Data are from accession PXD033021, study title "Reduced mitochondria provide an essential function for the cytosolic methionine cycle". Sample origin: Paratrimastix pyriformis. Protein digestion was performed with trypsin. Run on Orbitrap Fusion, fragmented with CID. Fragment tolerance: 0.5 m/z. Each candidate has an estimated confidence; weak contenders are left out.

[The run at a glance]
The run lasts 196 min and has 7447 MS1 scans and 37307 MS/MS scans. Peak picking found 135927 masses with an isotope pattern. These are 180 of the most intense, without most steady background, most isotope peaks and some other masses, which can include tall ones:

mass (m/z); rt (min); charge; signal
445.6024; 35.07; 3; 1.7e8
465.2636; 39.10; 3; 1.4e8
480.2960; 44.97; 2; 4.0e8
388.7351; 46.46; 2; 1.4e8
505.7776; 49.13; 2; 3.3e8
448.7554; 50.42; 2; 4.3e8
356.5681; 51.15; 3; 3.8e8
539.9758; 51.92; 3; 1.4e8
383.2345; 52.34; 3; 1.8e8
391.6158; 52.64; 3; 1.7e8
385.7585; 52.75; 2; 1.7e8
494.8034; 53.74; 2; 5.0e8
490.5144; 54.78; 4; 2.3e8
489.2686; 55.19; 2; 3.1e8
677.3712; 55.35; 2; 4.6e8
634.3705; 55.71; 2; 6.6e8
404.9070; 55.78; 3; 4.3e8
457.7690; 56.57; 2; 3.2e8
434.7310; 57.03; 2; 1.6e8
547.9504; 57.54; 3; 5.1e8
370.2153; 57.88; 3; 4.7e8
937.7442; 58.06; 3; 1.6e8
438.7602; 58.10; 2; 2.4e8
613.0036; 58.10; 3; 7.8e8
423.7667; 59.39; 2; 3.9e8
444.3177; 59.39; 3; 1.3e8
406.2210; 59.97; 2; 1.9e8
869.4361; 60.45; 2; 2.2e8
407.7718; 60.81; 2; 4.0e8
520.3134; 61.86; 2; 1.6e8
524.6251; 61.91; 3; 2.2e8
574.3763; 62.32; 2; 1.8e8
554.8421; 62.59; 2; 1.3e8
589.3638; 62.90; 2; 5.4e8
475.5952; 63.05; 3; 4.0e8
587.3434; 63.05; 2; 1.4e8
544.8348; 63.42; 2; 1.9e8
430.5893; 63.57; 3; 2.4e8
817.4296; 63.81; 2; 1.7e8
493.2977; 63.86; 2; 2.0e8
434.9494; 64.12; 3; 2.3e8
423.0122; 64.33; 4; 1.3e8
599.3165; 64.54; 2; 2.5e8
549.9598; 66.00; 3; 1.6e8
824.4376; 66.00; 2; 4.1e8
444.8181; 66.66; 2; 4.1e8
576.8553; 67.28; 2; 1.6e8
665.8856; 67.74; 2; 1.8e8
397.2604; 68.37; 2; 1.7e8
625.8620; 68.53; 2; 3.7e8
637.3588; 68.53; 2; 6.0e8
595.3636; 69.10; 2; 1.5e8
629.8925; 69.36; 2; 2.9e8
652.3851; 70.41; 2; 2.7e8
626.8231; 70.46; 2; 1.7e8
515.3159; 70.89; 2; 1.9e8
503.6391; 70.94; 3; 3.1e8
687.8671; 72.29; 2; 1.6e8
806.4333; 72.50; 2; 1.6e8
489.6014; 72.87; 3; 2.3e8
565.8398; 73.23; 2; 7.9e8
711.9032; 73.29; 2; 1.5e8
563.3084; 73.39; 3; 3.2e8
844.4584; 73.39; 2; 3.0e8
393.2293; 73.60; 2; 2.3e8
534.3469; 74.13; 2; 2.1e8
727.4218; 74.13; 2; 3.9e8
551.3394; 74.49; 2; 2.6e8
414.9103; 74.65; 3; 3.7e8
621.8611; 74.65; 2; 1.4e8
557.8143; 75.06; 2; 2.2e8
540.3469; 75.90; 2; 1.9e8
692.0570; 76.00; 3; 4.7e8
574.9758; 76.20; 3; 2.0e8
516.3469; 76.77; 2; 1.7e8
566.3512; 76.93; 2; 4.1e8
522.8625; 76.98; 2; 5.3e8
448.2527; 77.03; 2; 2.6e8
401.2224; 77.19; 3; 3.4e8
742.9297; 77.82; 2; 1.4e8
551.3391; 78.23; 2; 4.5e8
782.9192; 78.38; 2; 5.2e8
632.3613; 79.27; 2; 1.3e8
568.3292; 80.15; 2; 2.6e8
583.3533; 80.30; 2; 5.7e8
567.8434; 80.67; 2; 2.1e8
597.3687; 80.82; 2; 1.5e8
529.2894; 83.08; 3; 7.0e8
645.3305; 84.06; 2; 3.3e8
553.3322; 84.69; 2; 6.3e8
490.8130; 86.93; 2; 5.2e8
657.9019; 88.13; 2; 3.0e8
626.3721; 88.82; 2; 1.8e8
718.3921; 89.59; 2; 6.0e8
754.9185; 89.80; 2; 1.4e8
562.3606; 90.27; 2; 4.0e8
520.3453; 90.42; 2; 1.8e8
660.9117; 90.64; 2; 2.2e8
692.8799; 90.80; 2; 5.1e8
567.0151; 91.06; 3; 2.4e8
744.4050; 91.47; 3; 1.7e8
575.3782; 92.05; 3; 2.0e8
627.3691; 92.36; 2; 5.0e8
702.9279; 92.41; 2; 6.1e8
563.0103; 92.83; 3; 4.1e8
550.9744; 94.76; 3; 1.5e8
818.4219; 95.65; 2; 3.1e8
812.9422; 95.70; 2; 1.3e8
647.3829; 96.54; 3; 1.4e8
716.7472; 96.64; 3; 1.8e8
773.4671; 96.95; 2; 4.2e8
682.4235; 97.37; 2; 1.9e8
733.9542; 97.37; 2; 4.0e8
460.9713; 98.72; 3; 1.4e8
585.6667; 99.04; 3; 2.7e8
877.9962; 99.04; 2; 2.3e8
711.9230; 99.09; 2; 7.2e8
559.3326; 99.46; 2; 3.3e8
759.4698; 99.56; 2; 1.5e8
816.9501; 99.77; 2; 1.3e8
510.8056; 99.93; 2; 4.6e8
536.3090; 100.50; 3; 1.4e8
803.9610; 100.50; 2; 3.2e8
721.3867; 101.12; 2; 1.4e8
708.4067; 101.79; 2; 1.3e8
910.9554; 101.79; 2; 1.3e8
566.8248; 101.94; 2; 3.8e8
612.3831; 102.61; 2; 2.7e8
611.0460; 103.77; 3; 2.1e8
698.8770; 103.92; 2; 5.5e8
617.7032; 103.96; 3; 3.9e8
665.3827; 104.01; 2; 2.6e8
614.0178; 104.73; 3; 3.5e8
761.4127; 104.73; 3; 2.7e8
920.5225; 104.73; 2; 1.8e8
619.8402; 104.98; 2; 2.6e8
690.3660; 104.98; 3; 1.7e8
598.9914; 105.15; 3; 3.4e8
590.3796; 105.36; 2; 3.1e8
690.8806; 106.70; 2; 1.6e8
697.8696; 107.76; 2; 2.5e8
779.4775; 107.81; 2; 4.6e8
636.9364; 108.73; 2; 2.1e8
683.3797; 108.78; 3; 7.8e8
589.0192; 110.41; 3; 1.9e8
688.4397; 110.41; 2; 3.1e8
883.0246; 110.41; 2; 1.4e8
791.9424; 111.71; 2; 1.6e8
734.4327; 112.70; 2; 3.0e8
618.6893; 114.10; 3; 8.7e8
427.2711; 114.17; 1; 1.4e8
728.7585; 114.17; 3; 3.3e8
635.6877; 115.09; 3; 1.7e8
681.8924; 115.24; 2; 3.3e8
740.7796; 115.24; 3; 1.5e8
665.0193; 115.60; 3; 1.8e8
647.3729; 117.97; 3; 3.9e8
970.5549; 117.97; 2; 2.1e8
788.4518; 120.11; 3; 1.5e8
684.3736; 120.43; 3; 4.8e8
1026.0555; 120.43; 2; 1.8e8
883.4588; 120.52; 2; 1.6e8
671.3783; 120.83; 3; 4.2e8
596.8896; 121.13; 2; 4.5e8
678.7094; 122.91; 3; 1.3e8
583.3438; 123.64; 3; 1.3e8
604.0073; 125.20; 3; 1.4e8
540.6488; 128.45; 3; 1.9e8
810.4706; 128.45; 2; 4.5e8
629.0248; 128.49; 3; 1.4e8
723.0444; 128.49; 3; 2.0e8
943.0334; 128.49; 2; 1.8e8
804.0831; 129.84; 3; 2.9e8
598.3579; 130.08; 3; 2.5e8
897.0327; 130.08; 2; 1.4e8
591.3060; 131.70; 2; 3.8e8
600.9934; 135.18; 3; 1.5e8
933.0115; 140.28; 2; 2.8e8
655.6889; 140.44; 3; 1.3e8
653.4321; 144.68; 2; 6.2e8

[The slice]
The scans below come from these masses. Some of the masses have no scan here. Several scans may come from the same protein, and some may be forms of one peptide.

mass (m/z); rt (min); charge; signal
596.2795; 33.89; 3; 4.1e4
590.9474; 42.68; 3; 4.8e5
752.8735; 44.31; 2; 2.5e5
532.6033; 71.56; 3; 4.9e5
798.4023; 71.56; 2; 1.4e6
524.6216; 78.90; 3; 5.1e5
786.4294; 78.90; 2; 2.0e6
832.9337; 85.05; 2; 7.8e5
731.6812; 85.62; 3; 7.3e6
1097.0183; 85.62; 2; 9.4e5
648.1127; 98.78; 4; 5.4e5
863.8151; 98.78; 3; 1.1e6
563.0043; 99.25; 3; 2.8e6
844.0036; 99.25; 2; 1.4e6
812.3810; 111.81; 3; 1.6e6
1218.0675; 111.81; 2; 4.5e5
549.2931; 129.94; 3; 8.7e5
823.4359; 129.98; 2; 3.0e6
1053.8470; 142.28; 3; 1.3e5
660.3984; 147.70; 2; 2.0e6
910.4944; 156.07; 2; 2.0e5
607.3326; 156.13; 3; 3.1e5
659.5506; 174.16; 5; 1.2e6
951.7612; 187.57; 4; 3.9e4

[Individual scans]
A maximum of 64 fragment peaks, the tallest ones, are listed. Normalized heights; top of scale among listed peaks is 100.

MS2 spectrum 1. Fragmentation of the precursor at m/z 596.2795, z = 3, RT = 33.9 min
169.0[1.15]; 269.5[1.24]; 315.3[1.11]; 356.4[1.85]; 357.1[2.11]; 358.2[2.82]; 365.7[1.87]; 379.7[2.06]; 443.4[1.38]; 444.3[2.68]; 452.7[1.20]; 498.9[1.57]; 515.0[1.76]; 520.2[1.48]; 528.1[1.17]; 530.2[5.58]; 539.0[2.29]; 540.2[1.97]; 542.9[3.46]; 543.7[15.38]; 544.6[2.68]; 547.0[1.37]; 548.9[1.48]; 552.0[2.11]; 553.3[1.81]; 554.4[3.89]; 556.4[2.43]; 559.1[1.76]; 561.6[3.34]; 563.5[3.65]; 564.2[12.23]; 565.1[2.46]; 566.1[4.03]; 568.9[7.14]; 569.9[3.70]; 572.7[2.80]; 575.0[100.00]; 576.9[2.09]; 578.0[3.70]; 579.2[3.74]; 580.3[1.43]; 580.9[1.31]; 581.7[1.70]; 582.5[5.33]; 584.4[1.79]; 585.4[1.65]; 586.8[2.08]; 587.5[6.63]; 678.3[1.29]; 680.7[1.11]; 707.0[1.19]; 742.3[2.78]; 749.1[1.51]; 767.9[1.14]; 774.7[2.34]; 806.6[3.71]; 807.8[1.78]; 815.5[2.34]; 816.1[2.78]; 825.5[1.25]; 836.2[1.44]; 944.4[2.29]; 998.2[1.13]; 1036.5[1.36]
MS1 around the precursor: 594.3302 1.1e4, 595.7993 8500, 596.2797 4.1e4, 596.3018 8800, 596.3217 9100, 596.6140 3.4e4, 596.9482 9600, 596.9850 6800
Proposed peptide: (tmt)-RGGEEEGYTM(ox)GAER
Match confidence: good, 90%
Not ruled out: nothing close
Assignments:
- b5(2+), 379.7
- b6(2+), 444.3
- b8(2+), 554.4
- y5, 579.2
- y5 isotope, 580.3
- b12(2+), 742.3
- b7, 944.4

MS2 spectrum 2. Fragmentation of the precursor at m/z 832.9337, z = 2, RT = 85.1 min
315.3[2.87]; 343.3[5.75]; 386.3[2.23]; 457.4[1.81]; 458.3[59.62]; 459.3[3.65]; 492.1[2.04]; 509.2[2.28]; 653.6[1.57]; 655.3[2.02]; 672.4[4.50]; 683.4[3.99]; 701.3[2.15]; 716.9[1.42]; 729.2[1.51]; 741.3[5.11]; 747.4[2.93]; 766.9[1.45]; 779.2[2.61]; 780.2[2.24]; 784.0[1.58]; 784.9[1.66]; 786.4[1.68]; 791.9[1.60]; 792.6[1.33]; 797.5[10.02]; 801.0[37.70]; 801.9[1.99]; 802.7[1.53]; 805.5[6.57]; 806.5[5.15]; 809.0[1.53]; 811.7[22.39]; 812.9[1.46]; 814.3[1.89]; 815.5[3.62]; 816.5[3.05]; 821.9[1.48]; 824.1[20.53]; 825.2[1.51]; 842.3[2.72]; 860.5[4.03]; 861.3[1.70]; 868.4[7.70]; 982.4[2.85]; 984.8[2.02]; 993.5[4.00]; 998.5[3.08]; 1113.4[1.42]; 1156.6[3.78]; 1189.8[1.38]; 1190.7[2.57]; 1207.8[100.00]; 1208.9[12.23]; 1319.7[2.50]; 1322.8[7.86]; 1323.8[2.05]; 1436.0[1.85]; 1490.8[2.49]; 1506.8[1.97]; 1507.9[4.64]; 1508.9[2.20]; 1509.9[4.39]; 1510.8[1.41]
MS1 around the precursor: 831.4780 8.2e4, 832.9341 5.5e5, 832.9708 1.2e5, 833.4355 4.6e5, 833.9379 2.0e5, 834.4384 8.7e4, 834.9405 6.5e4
Proposed peptide: (tmt)-IDPQNPVYYGNR
Match confidence: firm, 99%
Not ruled out: nothing close
Assignments:
- a1, 315.3
- b1, 343.3
- y6(2+), 386.3
- b2, 458.3
- b2 isotope, 459.3
- y4, 509.2
- y5-17, 655.3
- y5, 672.4
- b4, 683.4
- b5, 797.5
- parent-18(2+), 824.1
- y7, 868.4
- y8, 982.4
- b7, 993.5
- b8, 1156.6
- y10-17, 1190.7
- y10, 1207.8
- y10 isotope, 1208.9
- b9, 1319.7
- y11, 1322.8
- y11 isotope, 1323.8
- b11, 1490.8

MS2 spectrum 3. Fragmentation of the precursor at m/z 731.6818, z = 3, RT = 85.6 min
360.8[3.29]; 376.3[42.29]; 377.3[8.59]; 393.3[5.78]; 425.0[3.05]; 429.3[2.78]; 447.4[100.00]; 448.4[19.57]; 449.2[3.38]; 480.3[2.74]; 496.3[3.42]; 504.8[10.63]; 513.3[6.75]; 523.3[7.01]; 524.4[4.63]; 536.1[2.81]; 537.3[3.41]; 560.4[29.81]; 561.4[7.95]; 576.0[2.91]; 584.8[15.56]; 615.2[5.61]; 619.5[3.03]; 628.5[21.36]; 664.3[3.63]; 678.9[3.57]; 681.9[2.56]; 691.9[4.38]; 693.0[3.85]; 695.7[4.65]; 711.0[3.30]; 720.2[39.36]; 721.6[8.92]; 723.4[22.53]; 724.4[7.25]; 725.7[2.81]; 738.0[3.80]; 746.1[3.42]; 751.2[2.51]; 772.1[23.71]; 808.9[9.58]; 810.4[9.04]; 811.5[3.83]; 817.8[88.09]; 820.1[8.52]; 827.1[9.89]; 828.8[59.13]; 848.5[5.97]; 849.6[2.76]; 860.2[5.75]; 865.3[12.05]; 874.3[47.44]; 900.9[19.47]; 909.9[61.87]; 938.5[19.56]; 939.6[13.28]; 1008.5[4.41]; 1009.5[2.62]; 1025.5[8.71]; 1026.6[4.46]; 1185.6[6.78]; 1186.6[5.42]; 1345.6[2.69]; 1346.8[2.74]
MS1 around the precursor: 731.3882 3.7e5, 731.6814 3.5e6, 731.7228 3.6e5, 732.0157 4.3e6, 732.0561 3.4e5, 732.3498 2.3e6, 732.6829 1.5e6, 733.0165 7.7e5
Proposed peptide: (tmt)-YSGWSQSC(cam)C(cam)QC(cam)IAK(tmt)
Match confidence: firm, 99%
Not ruled out: nothing close
Assignments:
- y4(2+), 360.8
- y1, 376.3
- y1 isotope, 377.3
- b1, 393.3
- y2-18, 429.3
- y2, 447.4
- y2 isotope, 448.4
- b2, 480.3
- b7(2+), 513.3
- b3, 537.3
- y3, 560.4
- y3 isotope, 561.4
- y7(2+), 584.8
- y8(2+), 628.5
- b9-18(2+), 664.3
- b4, 723.4
- b4 isotope, 724.4
- b5, 810.4
- b5 isotope, 811.5
- b11(2+), 817.8
- y11-18(2+), 820.1
- y11(2+), 828.8
- y5, 848.5
- y5 isotope, 849.6
- b12(2+), 874.3
- y13(2+), 900.9
- b6, 938.5
- b6 isotope, 939.6
- y6, 1008.5
- y6 isotope, 1009.5
- b7, 1025.5
- b7 isotope, 1026.6
- b8, 1185.6
- b8 isotope, 1186.6
- b9, 1345.6
- b9 isotope, 1346.8

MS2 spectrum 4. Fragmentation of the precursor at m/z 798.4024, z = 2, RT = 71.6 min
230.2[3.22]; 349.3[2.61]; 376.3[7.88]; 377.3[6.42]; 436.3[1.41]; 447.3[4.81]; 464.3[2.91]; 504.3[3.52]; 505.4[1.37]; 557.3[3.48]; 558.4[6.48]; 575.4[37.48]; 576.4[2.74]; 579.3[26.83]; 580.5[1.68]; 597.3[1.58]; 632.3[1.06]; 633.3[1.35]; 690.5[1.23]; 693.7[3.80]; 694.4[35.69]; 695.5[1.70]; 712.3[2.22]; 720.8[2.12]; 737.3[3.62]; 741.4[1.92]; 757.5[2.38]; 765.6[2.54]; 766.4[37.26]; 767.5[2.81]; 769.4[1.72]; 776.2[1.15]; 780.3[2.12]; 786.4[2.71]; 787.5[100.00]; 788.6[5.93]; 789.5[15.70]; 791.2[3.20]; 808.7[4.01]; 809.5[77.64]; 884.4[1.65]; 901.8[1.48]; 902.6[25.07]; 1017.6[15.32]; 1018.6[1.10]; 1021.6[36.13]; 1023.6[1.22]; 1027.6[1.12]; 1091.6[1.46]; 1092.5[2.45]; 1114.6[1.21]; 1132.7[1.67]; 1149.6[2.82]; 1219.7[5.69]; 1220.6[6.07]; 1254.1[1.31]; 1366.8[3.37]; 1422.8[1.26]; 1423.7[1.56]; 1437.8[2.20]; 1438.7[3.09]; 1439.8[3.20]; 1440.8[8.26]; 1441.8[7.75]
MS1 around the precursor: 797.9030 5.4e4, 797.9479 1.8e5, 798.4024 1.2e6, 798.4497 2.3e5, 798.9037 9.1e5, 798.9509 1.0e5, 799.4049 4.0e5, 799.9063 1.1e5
Proposed peptide: (tmt)-FSDDDPDQAK(tmt)
Match confidence: firm, 99%
Not ruled out: nothing close
Assignments:
- a1, 349.3
- y1, 376.3
- b1, 377.3
- a2, 436.3
- y2, 447.3
- b2, 464.3
- y3-18, 557.3
- y3-17, 558.4
- y3, 575.4
- y3 isotope, 576.4
- b3, 579.3
- y4, 690.5
- b4, 694.4
- b4 isotope, 695.5
- y5, 787.5
- y5 isotope, 788.6
- parent-18(2+), 789.5
- b5, 809.5
- y6, 902.6
- y7, 1017.6
- y7 isotope, 1018.6
- b7, 1021.6
- b8, 1149.6
- y9, 1219.7
- b9, 1220.6

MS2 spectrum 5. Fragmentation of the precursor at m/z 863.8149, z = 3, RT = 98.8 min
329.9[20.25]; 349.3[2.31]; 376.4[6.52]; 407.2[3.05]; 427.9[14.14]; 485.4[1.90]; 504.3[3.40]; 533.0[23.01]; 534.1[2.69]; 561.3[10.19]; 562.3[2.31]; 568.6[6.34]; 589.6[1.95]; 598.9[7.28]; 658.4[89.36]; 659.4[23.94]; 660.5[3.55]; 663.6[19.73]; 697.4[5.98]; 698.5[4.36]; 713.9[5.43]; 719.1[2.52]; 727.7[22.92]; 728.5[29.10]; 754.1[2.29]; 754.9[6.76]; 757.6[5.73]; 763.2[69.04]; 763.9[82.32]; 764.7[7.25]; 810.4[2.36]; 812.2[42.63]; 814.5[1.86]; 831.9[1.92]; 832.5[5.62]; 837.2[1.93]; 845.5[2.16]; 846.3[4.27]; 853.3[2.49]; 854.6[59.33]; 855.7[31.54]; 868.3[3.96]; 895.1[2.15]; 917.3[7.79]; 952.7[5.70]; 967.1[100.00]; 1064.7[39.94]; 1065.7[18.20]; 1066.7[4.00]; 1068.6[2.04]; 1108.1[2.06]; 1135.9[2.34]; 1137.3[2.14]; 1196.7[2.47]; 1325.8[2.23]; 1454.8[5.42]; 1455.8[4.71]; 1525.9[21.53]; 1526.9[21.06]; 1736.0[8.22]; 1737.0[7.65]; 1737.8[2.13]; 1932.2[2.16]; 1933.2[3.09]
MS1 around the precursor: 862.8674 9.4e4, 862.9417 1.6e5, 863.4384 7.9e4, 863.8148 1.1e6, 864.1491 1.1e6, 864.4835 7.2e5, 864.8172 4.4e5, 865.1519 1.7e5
Proposed peptide: (tmt)-VRPDLQEEEEAPLPVPGQK(tmt)
Match confidence: firm, 99%
Not ruled out: nothing close
Assignments:
- y4(2+), 329.9
- b4(2+), 349.3
- y1, 376.4
- y6(2+), 427.9
- b2, 485.4
- y2, 504.3
- y8(2+), 533.0
- y3, 561.3
- y3 isotope, 562.3
- y9(2+), 568.6
- b8(2+), 598.9
- y4, 658.4
- y4 isotope, 659.4
- b9(2+), 663.6
- b10-18(2+), 719.1
- b10(2+), 727.7
- y5, 757.6
- b11(2+), 763.2
- b12(2+), 812.2
- y6, 854.6
- y6 isotope, 855.7
- b14(2+), 917.3
- y8, 1064.7
- y8 isotope, 1065.7
- b8, 1196.7
- b9, 1325.8
- b10, 1454.8
- b10 isotope, 1455.8
- b11, 1525.9
- b11 isotope, 1526.9
- b13, 1736.0
- b13 isotope, 1737.0
- b15, 1932.2
- b15 isotope, 1933.2

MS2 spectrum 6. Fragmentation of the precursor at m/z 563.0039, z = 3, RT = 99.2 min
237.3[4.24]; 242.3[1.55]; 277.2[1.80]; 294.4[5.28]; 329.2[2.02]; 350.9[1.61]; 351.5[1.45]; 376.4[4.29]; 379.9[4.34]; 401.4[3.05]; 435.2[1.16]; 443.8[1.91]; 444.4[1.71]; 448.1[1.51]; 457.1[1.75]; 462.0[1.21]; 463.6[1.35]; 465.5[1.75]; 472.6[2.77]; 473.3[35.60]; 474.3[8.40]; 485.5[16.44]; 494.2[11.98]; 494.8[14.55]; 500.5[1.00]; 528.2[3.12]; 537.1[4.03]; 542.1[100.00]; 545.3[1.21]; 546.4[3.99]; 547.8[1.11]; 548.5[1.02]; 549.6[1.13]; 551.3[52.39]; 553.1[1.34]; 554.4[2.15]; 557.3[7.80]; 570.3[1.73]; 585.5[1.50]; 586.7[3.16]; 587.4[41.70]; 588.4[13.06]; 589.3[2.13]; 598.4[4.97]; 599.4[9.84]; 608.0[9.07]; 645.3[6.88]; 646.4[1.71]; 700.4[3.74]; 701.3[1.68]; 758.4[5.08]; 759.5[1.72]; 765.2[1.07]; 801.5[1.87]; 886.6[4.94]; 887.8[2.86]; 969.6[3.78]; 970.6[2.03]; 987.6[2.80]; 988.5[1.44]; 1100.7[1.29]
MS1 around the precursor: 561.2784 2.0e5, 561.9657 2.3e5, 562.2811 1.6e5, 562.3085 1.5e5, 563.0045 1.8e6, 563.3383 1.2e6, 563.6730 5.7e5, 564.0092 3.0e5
Proposed peptide: (tmt)-NAMVLQTINPK(tmt)
Match confidence: firm, 99%
Not ruled out: nothing close
Assignments:
- y2(2+), 237.3
- y3(2+), 294.4
- y1, 376.4
- b5(2+), 379.9
- y5(2+), 401.4
- y2, 473.3
- y2 isotope, 474.3
- b7-18(2+), 485.5
- b7(2+), 494.2
- b3-18, 528.2
- b8-18(2+), 542.1
- b3, 546.4
- parent-18(3+), 557.3
- y3, 587.4
- y3 isotope, 588.4
- b9(2+), 608.0
- b4, 645.3
- b4 isotope, 646.4
- y4, 700.4
- y4 isotope, 701.3
- b5, 758.4
- b5 isotope, 759.5
- b6, 886.6
- b7-18, 969.6
- b7-18 isotope, 970.6
- b7, 987.6
- b7 isotope, 988.5

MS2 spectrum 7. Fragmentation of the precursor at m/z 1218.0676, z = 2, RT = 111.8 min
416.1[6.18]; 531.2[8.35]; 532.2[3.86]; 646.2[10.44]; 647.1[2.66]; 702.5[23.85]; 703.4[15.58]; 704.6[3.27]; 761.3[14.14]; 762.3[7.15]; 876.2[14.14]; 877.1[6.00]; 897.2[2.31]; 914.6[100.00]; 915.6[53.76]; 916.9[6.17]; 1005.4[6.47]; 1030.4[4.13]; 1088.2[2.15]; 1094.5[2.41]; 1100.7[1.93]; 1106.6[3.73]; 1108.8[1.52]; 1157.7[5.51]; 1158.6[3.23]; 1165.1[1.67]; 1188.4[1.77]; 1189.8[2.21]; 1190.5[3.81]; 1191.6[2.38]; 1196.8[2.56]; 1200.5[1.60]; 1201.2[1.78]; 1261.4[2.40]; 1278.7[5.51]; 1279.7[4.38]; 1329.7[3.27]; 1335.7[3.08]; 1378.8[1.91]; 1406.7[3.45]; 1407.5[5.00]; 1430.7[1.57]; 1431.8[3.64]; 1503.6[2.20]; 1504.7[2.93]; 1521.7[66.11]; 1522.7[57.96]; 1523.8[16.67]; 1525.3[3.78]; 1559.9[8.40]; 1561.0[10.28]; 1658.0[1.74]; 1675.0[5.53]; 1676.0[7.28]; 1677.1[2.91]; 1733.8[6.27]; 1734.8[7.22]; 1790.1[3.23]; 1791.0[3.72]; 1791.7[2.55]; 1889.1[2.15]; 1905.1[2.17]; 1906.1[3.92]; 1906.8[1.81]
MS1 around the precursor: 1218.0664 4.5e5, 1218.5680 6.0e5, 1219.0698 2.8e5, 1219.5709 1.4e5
Proposed peptide: (tmt)-ADDDDDETTAGADPDLLLSTR
Match confidence: firm, 99%
Not ruled out: nothing close
Assignments:
- b2, 416.1
- b3, 531.2
- b3 isotope, 532.2
- b4, 646.2
- b4 isotope, 647.1
- y6, 702.5
- b5, 761.3
- b5 isotope, 762.3
- b6, 876.2
- b6 isotope, 877.1
- y8, 914.6
- y8 isotope, 915.6
- b7, 1005.4
- b8, 1106.6
- y11, 1157.7
- y11 isotope, 1158.6
- b10, 1278.7
- b10 isotope, 1279.7
- y13, 1329.7
- b11, 1335.7
- b12, 1406.7
- b13-18, 1503.6
- b13, 1521.7
- b13 isotope, 1522.7
- y15, 1559.9
- y16, 1675.0
- b15, 1733.8
- b15 isotope, 1734.8
- y18, 1905.1

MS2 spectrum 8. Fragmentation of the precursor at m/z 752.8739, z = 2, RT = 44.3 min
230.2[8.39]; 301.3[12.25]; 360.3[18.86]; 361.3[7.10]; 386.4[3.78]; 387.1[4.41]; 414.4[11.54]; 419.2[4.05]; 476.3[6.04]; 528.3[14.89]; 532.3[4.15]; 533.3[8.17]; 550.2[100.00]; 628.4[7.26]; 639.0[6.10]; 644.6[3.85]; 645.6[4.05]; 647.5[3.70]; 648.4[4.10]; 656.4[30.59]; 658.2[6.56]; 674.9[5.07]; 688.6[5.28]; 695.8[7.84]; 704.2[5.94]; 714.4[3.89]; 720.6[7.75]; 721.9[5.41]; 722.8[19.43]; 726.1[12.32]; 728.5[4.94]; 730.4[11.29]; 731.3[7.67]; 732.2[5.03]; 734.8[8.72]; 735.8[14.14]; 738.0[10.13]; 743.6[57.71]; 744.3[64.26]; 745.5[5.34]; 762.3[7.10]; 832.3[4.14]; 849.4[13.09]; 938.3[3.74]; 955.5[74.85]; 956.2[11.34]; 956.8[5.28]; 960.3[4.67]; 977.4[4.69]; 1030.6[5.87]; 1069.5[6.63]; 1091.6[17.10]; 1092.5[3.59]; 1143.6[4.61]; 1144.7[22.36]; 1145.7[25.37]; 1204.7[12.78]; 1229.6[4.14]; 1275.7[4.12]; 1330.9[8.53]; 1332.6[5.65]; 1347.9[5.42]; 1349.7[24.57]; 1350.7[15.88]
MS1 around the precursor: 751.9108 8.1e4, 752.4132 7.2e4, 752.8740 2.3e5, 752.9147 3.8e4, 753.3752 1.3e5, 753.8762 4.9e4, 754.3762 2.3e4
Proposed peptide: (tmt)-ALNQSPDNC(cam)TR
Match confidence: firm, 99%
Not ruled out: nothing close
Assignments:
- b1, 301.3
- a2, 386.4
- b2, 414.4
- y3-17, 419.2
- b3, 528.3
- y4-18, 532.3
- y4-17, 533.3
- y4, 550.2
- y5-18, 647.5
- y5-17, 648.4
- b4, 656.4
- b5, 743.6
- parent-18(2+), 744.3
- y7-17, 832.3
- y7, 849.4
- b7, 955.5
- y9, 1091.6
- y9 isotope, 1092.5
- y10, 1204.7
- b9, 1229.6

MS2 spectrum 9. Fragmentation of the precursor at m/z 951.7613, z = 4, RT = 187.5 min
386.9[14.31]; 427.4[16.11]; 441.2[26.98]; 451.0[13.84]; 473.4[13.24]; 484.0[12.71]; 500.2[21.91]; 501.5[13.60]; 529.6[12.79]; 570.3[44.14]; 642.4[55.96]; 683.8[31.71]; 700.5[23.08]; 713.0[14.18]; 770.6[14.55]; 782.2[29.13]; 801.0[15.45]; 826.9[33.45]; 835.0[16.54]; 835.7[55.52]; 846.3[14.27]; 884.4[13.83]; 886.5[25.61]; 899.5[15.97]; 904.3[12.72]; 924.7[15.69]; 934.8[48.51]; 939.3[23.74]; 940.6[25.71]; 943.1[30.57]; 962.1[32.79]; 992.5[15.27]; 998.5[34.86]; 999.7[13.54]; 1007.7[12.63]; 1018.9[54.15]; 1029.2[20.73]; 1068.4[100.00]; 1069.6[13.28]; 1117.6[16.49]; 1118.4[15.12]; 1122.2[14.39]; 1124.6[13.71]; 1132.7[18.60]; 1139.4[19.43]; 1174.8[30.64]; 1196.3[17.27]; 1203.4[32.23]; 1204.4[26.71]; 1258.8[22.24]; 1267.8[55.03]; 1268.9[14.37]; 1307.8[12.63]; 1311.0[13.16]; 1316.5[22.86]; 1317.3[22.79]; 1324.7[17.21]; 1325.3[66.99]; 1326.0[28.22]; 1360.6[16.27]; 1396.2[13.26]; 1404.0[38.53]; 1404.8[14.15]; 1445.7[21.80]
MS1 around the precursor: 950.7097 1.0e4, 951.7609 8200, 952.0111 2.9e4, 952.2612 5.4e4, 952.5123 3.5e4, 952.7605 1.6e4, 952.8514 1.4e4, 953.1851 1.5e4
Proposed peptide: (tmt)-GGQGLGTVVSANEGNVVLGVVSAIDMLAHPDLESIR
Match confidence: good, 90%
Not ruled out: nothing close
Assignments:
- y8(2+), 484.0
- b5, 642.4
- b8, 899.5
- y18(2+), 962.1
- b9, 998.5
- b9 isotope, 999.7
- y19(2+), 1018.9
- y20(2+), 1068.4
- y21(2+), 1117.6
- y10-18, 1132.7
- y22(2+), 1174.8
- y23(2+), 1203.4
- y24-18(2+), 1258.8
- y24(2+), 1267.8
- y25(2+), 1324.7
- y26(2+), 1360.6
- y27(2+), 1404.0

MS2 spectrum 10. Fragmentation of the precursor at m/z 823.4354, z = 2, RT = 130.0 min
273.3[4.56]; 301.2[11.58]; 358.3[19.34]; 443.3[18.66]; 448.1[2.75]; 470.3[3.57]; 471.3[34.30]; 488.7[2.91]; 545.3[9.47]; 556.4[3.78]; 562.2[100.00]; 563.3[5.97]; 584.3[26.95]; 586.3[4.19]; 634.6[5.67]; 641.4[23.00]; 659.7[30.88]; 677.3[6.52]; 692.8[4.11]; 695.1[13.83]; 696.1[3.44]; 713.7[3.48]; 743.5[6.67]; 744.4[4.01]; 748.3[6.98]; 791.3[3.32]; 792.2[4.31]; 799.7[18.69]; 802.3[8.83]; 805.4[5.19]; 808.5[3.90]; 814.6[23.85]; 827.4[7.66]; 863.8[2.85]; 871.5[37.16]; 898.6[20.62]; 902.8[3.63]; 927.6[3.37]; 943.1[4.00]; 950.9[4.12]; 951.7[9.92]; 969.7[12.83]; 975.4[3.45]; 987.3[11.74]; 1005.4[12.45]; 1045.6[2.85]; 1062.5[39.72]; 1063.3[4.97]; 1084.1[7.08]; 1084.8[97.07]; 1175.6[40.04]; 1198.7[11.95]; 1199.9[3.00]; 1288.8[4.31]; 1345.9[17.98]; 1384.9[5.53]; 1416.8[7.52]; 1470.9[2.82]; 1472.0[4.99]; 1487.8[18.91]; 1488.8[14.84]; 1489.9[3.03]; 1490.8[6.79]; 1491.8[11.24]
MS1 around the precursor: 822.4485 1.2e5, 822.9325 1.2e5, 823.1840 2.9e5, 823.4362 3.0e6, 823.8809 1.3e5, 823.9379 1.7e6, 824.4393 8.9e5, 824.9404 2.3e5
Proposed peptide: (tmt)-AGILGWAADNWSR
Match confidence: firm, 99%
Not ruled out: nothing close
Assignments:
- a1, 273.3
- b1, 301.2
- b2, 358.3
- a3, 443.3
- b3, 471.3
- y4-17, 545.3
- a4, 556.4
- y4, 562.2
- y4 isotope, 563.3
- b4, 584.3
- b5, 641.4
- y5, 677.3
- y6, 748.3
- y7-17, 802.3
- parent-18(2+), 814.6
- b6, 827.4
- b7, 898.6
- b8-18, 951.7
- b8, 969.7
- y8, 1005.4
- y9-17, 1045.6
- y9, 1062.5
- b9, 1084.8
- y10, 1175.6
- b10, 1198.7
- b10 isotope, 1199.9
- y11, 1288.8
- y12, 1345.9
- b11, 1384.9

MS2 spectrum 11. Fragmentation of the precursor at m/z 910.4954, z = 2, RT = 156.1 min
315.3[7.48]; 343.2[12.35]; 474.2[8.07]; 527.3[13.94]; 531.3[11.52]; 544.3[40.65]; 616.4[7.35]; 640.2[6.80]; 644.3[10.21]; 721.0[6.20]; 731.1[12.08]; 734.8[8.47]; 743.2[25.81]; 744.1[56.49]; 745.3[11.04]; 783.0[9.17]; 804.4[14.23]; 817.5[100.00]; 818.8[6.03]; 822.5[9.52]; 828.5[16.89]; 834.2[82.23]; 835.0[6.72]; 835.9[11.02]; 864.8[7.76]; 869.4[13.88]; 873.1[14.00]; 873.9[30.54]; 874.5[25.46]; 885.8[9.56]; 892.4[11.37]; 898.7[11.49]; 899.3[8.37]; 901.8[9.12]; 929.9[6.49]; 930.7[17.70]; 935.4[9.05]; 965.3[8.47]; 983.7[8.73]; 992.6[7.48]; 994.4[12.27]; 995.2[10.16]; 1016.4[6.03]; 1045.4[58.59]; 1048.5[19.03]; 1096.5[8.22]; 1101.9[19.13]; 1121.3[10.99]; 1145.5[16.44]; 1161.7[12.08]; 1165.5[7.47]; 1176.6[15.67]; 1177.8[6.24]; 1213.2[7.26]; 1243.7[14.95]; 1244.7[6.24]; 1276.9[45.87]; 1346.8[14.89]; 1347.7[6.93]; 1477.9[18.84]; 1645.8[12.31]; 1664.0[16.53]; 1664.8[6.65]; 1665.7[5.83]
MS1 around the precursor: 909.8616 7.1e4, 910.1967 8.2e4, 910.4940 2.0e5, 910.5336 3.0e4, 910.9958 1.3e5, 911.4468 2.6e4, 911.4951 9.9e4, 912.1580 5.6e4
Proposed peptide: (tmt)-LMGLC(cam)MLIDNAALR
Match confidence: firm, 99%
Not ruled out: nothing close
Assignments:
- a1, 315.3
- b1, 343.2
- b2, 474.2
- y5-17, 527.3
- b3, 531.3
- y5, 544.3
- a4, 616.4
- b4, 644.3
- b5, 804.4
- b6, 935.4
- y9, 1016.4
- b7, 1048.5
- b8, 1161.7
- y10, 1176.6
- y10 isotope, 1177.8
- y12, 1346.8
- y12 isotope, 1347.7
- b13, 1645.8

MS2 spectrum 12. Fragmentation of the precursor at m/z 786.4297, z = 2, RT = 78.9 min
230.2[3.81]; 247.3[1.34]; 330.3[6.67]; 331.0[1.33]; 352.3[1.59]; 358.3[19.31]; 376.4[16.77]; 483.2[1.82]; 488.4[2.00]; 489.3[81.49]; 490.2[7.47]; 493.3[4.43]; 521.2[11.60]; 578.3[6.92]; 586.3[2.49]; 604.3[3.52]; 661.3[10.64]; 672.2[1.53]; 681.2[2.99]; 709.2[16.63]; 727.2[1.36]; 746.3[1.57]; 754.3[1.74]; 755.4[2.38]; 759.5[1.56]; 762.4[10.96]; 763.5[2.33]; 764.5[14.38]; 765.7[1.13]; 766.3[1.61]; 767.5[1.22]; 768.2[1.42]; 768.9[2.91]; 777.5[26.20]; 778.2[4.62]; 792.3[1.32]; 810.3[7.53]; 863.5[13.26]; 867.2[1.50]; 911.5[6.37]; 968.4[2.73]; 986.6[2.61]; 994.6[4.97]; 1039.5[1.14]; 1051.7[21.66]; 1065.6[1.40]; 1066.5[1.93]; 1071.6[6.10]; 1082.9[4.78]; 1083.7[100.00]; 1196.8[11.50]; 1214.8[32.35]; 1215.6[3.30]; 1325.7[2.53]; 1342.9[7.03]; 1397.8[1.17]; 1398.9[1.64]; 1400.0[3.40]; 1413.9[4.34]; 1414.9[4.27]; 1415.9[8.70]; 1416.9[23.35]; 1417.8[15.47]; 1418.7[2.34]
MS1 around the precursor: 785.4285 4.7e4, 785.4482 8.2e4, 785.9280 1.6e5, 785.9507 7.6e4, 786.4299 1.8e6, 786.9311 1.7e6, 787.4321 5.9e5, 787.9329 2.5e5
Proposed peptide: (tmt)-QYGMTTGDIK(tmt)
Match confidence: firm, 99%
Not ruled out: nothing close
Assignments:
- a1, 330.3
- b1, 358.3
- y1, 376.4
- y2, 489.3
- y2 isotope, 490.2
- a2, 493.3
- b2, 521.2
- b3, 578.3
- y3-18, 586.3
- y3, 604.3
- y4, 661.3
- b4, 709.2
- y5, 762.4
- y5 isotope, 763.5
- parent-18(2+), 777.5
- b5, 810.3
- y6, 863.5
- b6, 911.5
- b7, 968.4
- y7, 994.6
- y8, 1051.7
- b8, 1083.7
- b9 or y9-18, 1196.8
- y9, 1214.8
- y9 isotope, 1215.6

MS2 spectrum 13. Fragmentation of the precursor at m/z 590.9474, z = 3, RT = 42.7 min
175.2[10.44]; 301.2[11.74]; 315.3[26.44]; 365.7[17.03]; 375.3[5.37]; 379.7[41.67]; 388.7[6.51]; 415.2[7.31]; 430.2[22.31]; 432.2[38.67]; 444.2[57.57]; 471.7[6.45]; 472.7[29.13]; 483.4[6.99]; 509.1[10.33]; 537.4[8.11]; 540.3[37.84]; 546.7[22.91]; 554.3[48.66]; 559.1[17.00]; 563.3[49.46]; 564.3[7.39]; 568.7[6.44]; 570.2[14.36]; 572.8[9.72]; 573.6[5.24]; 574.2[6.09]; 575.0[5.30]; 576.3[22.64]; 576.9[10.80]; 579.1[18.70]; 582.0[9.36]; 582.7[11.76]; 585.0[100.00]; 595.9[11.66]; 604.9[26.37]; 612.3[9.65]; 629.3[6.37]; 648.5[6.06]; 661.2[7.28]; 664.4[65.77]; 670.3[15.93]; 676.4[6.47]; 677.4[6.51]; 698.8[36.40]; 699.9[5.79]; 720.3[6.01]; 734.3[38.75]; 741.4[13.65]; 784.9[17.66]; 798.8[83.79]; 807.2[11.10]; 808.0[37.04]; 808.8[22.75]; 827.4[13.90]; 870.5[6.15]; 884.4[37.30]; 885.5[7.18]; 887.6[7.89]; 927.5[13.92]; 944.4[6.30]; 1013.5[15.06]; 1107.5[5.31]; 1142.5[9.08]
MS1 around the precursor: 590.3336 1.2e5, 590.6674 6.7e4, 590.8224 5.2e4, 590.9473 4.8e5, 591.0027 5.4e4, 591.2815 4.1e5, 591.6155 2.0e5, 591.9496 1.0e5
Relative to scan 1, this peptide measures about 16.00 Da lighter. The peaks in common include that scan's b5(2+), b6(2+), b7 and b8(2+). Moved by the same mass, divided by the ion's charge: scan 1's b12(2+) to 734.3, y5 to 563.3.
Proposed peptide: (tmt)-RGGEEEGYTMGAER
Match confidence: firm, 99%
Not ruled out: nothing close
Assignments:
- y1, 175.2
- b4(2+), 315.3
- y3, 375.3
- b5(2+), 379.7
- y4, 432.2
- b6(2+), 444.2
- b7(2+), 472.7
- b3-17, 483.4
- b8(2+), 554.3
- y5, 563.3
- y5 isotope, 564.3
- parent-18(3+), 585.0
- b9-18(2+), 595.9
- b9(2+), 604.9
- b4-17, 612.3
- b4, 629.3
- y6, 664.4
- b10(2+), 670.3
- b11(2+), 698.8
- b12(2+), 734.3
- b5-17, 741.4
- b13(2+), 798.8
- y7, 827.4
- b6-17, 870.5
- y8, 884.4
- y8 isotope, 885.5
- b6, 887.6
- b7, 944.4
- y9, 1013.5
- b8, 1107.5
- y10, 1142.5

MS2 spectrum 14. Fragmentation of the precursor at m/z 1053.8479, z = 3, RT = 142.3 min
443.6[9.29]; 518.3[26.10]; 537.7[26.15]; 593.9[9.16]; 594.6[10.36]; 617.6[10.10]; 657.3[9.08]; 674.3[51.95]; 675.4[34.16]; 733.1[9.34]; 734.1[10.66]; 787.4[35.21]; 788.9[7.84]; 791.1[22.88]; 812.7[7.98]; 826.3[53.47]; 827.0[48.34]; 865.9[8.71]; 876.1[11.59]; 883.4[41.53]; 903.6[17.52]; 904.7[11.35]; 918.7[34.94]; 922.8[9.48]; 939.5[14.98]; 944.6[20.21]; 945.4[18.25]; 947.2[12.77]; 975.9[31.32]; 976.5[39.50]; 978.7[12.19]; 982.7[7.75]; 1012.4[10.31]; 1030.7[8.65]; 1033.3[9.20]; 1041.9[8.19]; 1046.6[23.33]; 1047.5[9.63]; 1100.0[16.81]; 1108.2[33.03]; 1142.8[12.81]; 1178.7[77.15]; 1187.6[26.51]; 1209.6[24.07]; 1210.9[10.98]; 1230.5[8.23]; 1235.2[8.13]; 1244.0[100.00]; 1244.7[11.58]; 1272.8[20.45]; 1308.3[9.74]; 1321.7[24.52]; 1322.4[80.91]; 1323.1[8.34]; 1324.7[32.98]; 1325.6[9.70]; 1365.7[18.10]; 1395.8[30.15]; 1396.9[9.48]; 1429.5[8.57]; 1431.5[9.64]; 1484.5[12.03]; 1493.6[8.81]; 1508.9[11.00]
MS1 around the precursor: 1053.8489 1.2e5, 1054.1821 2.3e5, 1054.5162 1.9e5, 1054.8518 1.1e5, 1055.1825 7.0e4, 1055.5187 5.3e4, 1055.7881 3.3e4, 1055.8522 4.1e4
Proposed peptide: (tmt)-GLAHYDMGLYDDAIADYTSALGVSQQR
Match confidence: firm, 99%
Not ruled out: nothing close
Assignments:
- y4, 518.3
- b9(2+), 594.6
- y6, 674.3
- y7, 787.4
- b13(2+), 826.3
- b14(2+), 883.4
- b15(2+), 918.7
- b16(2+), 975.9
- y10, 1046.6
- y10 isotope, 1047.5
- b18(2+), 1108.2
- b19-18(2+), 1142.8
- b9, 1187.6
- y11, 1209.6
- b21(2+), 1244.0
- b23(2+), 1321.7
- y12, 1324.7
- y12 isotope, 1325.6
- y13, 1395.8
- y13 isotope, 1396.9
- b25(2+), 1429.5
- y14, 1508.9

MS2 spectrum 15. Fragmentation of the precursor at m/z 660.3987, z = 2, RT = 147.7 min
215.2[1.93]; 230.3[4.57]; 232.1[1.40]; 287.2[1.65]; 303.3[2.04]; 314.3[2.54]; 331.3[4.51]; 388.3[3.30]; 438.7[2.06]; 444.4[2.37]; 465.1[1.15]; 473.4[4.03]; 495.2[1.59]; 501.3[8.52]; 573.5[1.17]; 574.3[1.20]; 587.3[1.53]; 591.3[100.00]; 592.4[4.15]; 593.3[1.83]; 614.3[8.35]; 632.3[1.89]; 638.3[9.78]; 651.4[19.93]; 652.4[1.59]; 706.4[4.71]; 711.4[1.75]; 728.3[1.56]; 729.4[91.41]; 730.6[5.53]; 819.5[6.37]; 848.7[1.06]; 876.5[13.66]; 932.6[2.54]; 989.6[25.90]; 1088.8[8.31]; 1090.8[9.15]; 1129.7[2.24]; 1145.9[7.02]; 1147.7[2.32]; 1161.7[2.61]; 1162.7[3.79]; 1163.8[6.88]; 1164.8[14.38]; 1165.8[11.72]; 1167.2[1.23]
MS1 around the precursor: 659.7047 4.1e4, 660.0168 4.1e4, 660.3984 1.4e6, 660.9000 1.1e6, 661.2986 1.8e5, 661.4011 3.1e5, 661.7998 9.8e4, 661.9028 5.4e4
Proposed peptide: (tmt)-TGLLDFLVGR
Match confidence: firm, 98%
Not ruled out: nothing close
Assignments:
- a1, 303.3
- y3-17, 314.3
- b2, 388.3
- y4, 444.4
- a3, 473.4
- b3, 501.3
- y5, 591.3
- y5 isotope, 592.4
- b4, 614.3
- parent-18(2+), 651.4
- y6, 706.4
- b5, 729.4
- b5 isotope, 730.6
- y7, 819.5
- b6, 876.5
- y8, 932.6
- y9 or b7, 989.6
- b8, 1088.8
- b9, 1145.9

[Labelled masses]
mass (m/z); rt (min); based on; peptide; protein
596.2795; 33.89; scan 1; (tmt)-RGGEEEGYTM(ox)GAER; Uncharacterized protein (A0ABQ8U8V7)
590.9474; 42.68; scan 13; (tmt)-RGGEEEGYTMGAER; Uncharacterized protein (A0ABQ8U8V7)
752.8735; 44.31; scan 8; (tmt)-ALNQSPDNC(cam)TR; ARM repeat superfamily protein (A0ABQ8UY07)
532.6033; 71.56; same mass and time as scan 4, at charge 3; (tmt)-FSDDDPDQAK(tmt); ARM repeat superfamily protein (A0ABQ8UY07)
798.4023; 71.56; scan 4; (tmt)-FSDDDPDQAK(tmt); ARM repeat superfamily protein (A0ABQ8UY07)
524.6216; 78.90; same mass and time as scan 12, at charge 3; (tmt)-QYGMTTGDIK(tmt); ARM repeat superfamily protein (A0ABQ8UY07)
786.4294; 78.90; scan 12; (tmt)-QYGMTTGDIK(tmt); ARM repeat superfamily protein (A0ABQ8UY07)
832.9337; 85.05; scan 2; (tmt)-IDPQNPVYYGNR; Peptidase c14 caspase catalytic subunit p20 (A0ABQ8U8X9)
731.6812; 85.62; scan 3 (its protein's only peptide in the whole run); (tmt)-YSGWSQSC(cam)C(cam)QC(cam)IAK(tmt); Ctype lysozyme/alpha-lactalbumin superfamily protein (A0ABQ8UH89) (rests on one peptide)
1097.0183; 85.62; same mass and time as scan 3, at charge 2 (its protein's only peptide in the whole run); (tmt)-YSGWSQSC(cam)C(cam)QC(cam)IAK(tmt); Ctype lysozyme/alpha-lactalbumin superfamily protein (A0ABQ8UH89) (rests on one peptide)
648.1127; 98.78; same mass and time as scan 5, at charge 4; (tmt)-VRPDLQEEEEAPLPVPGQK(tmt); ARM repeat superfamily protein (A0ABQ8UY07)
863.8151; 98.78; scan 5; (tmt)-VRPDLQEEEEAPLPVPGQK(tmt); ARM repeat superfamily protein (A0ABQ8UY07)
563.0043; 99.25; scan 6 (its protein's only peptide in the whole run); (tmt)-NAMVLQTINPK(tmt); Coiled-coil domain-containing protein 86 (A0ABQ8US98) (rests on one peptide)
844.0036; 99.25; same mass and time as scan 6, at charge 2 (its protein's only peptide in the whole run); (tmt)-NAMVLQTINPK(tmt); Coiled-coil domain-containing protein 86 (A0ABQ8US98) (rests on one peptide)
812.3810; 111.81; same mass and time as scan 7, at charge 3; (tmt)-ADDDDDETTAGADPDLLLSTR; ARM repeat superfamily protein (A0ABQ8UY07)
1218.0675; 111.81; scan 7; (tmt)-ADDDDDETTAGADPDLLLSTR; ARM repeat superfamily protein (A0ABQ8UY07)
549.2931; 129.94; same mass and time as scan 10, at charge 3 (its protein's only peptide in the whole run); (tmt)-AGILGWAADNWSR; Uncharacterized protein (A0ABQ8UR84) (rests on one peptide)
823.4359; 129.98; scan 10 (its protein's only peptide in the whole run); (tmt)-AGILGWAADNWSR; Uncharacterized protein (A0ABQ8UR84) (rests on one peptide)
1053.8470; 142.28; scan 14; (tmt)-GLAHYDMGLYDDAIADYTSALGVSQQR; Peptidase c14 caspase catalytic subunit p20 (A0ABQ8U8X9)
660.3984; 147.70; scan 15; (tmt)-TGLLDFLVGR; ARM repeat superfamily protein (A0ABQ8UY07)
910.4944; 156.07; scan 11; (tmt)-LMGLC(cam)MLIDNAALR; Uncharacterized protein (A0ABQ8U8V7)
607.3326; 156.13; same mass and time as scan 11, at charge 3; (tmt)-LMGLC(cam)MLIDNAALR; Uncharacterized protein (A0ABQ8U8V7)
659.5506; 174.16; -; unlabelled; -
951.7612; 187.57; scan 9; (tmt)-GGQGLGTVVSANEGNVVLGVVSAIDMLAHPDLESIR; Uncharacterized protein (A0ABQ8U8V7)

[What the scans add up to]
- Scans 1, 9, 11 and 13: 3 peptides of Uncharacterized protein (PAPYR_9221, A0ABQ8U8V7). These scans cover residues 45-80, 187-200 and 378-391 of its 497 residues.
- Scans 2 and 14: 2 peptides of Peptidase c14 caspase catalytic subunit p20 (PAPYR_9199, A0ABQ8U8X9). These scans cover residues 137-148 and 183-209 of its 890 residues.
- Scans 4, 5, 7, 8, 12 and 15: 6 peptides of ARM repeat superfamily protein (PAPYR_868, A0ABQ8UY07). These scans cover residues 47-65, 230-239, 266-275, 388-398, 494-514 and 550-559 of its 589 residues.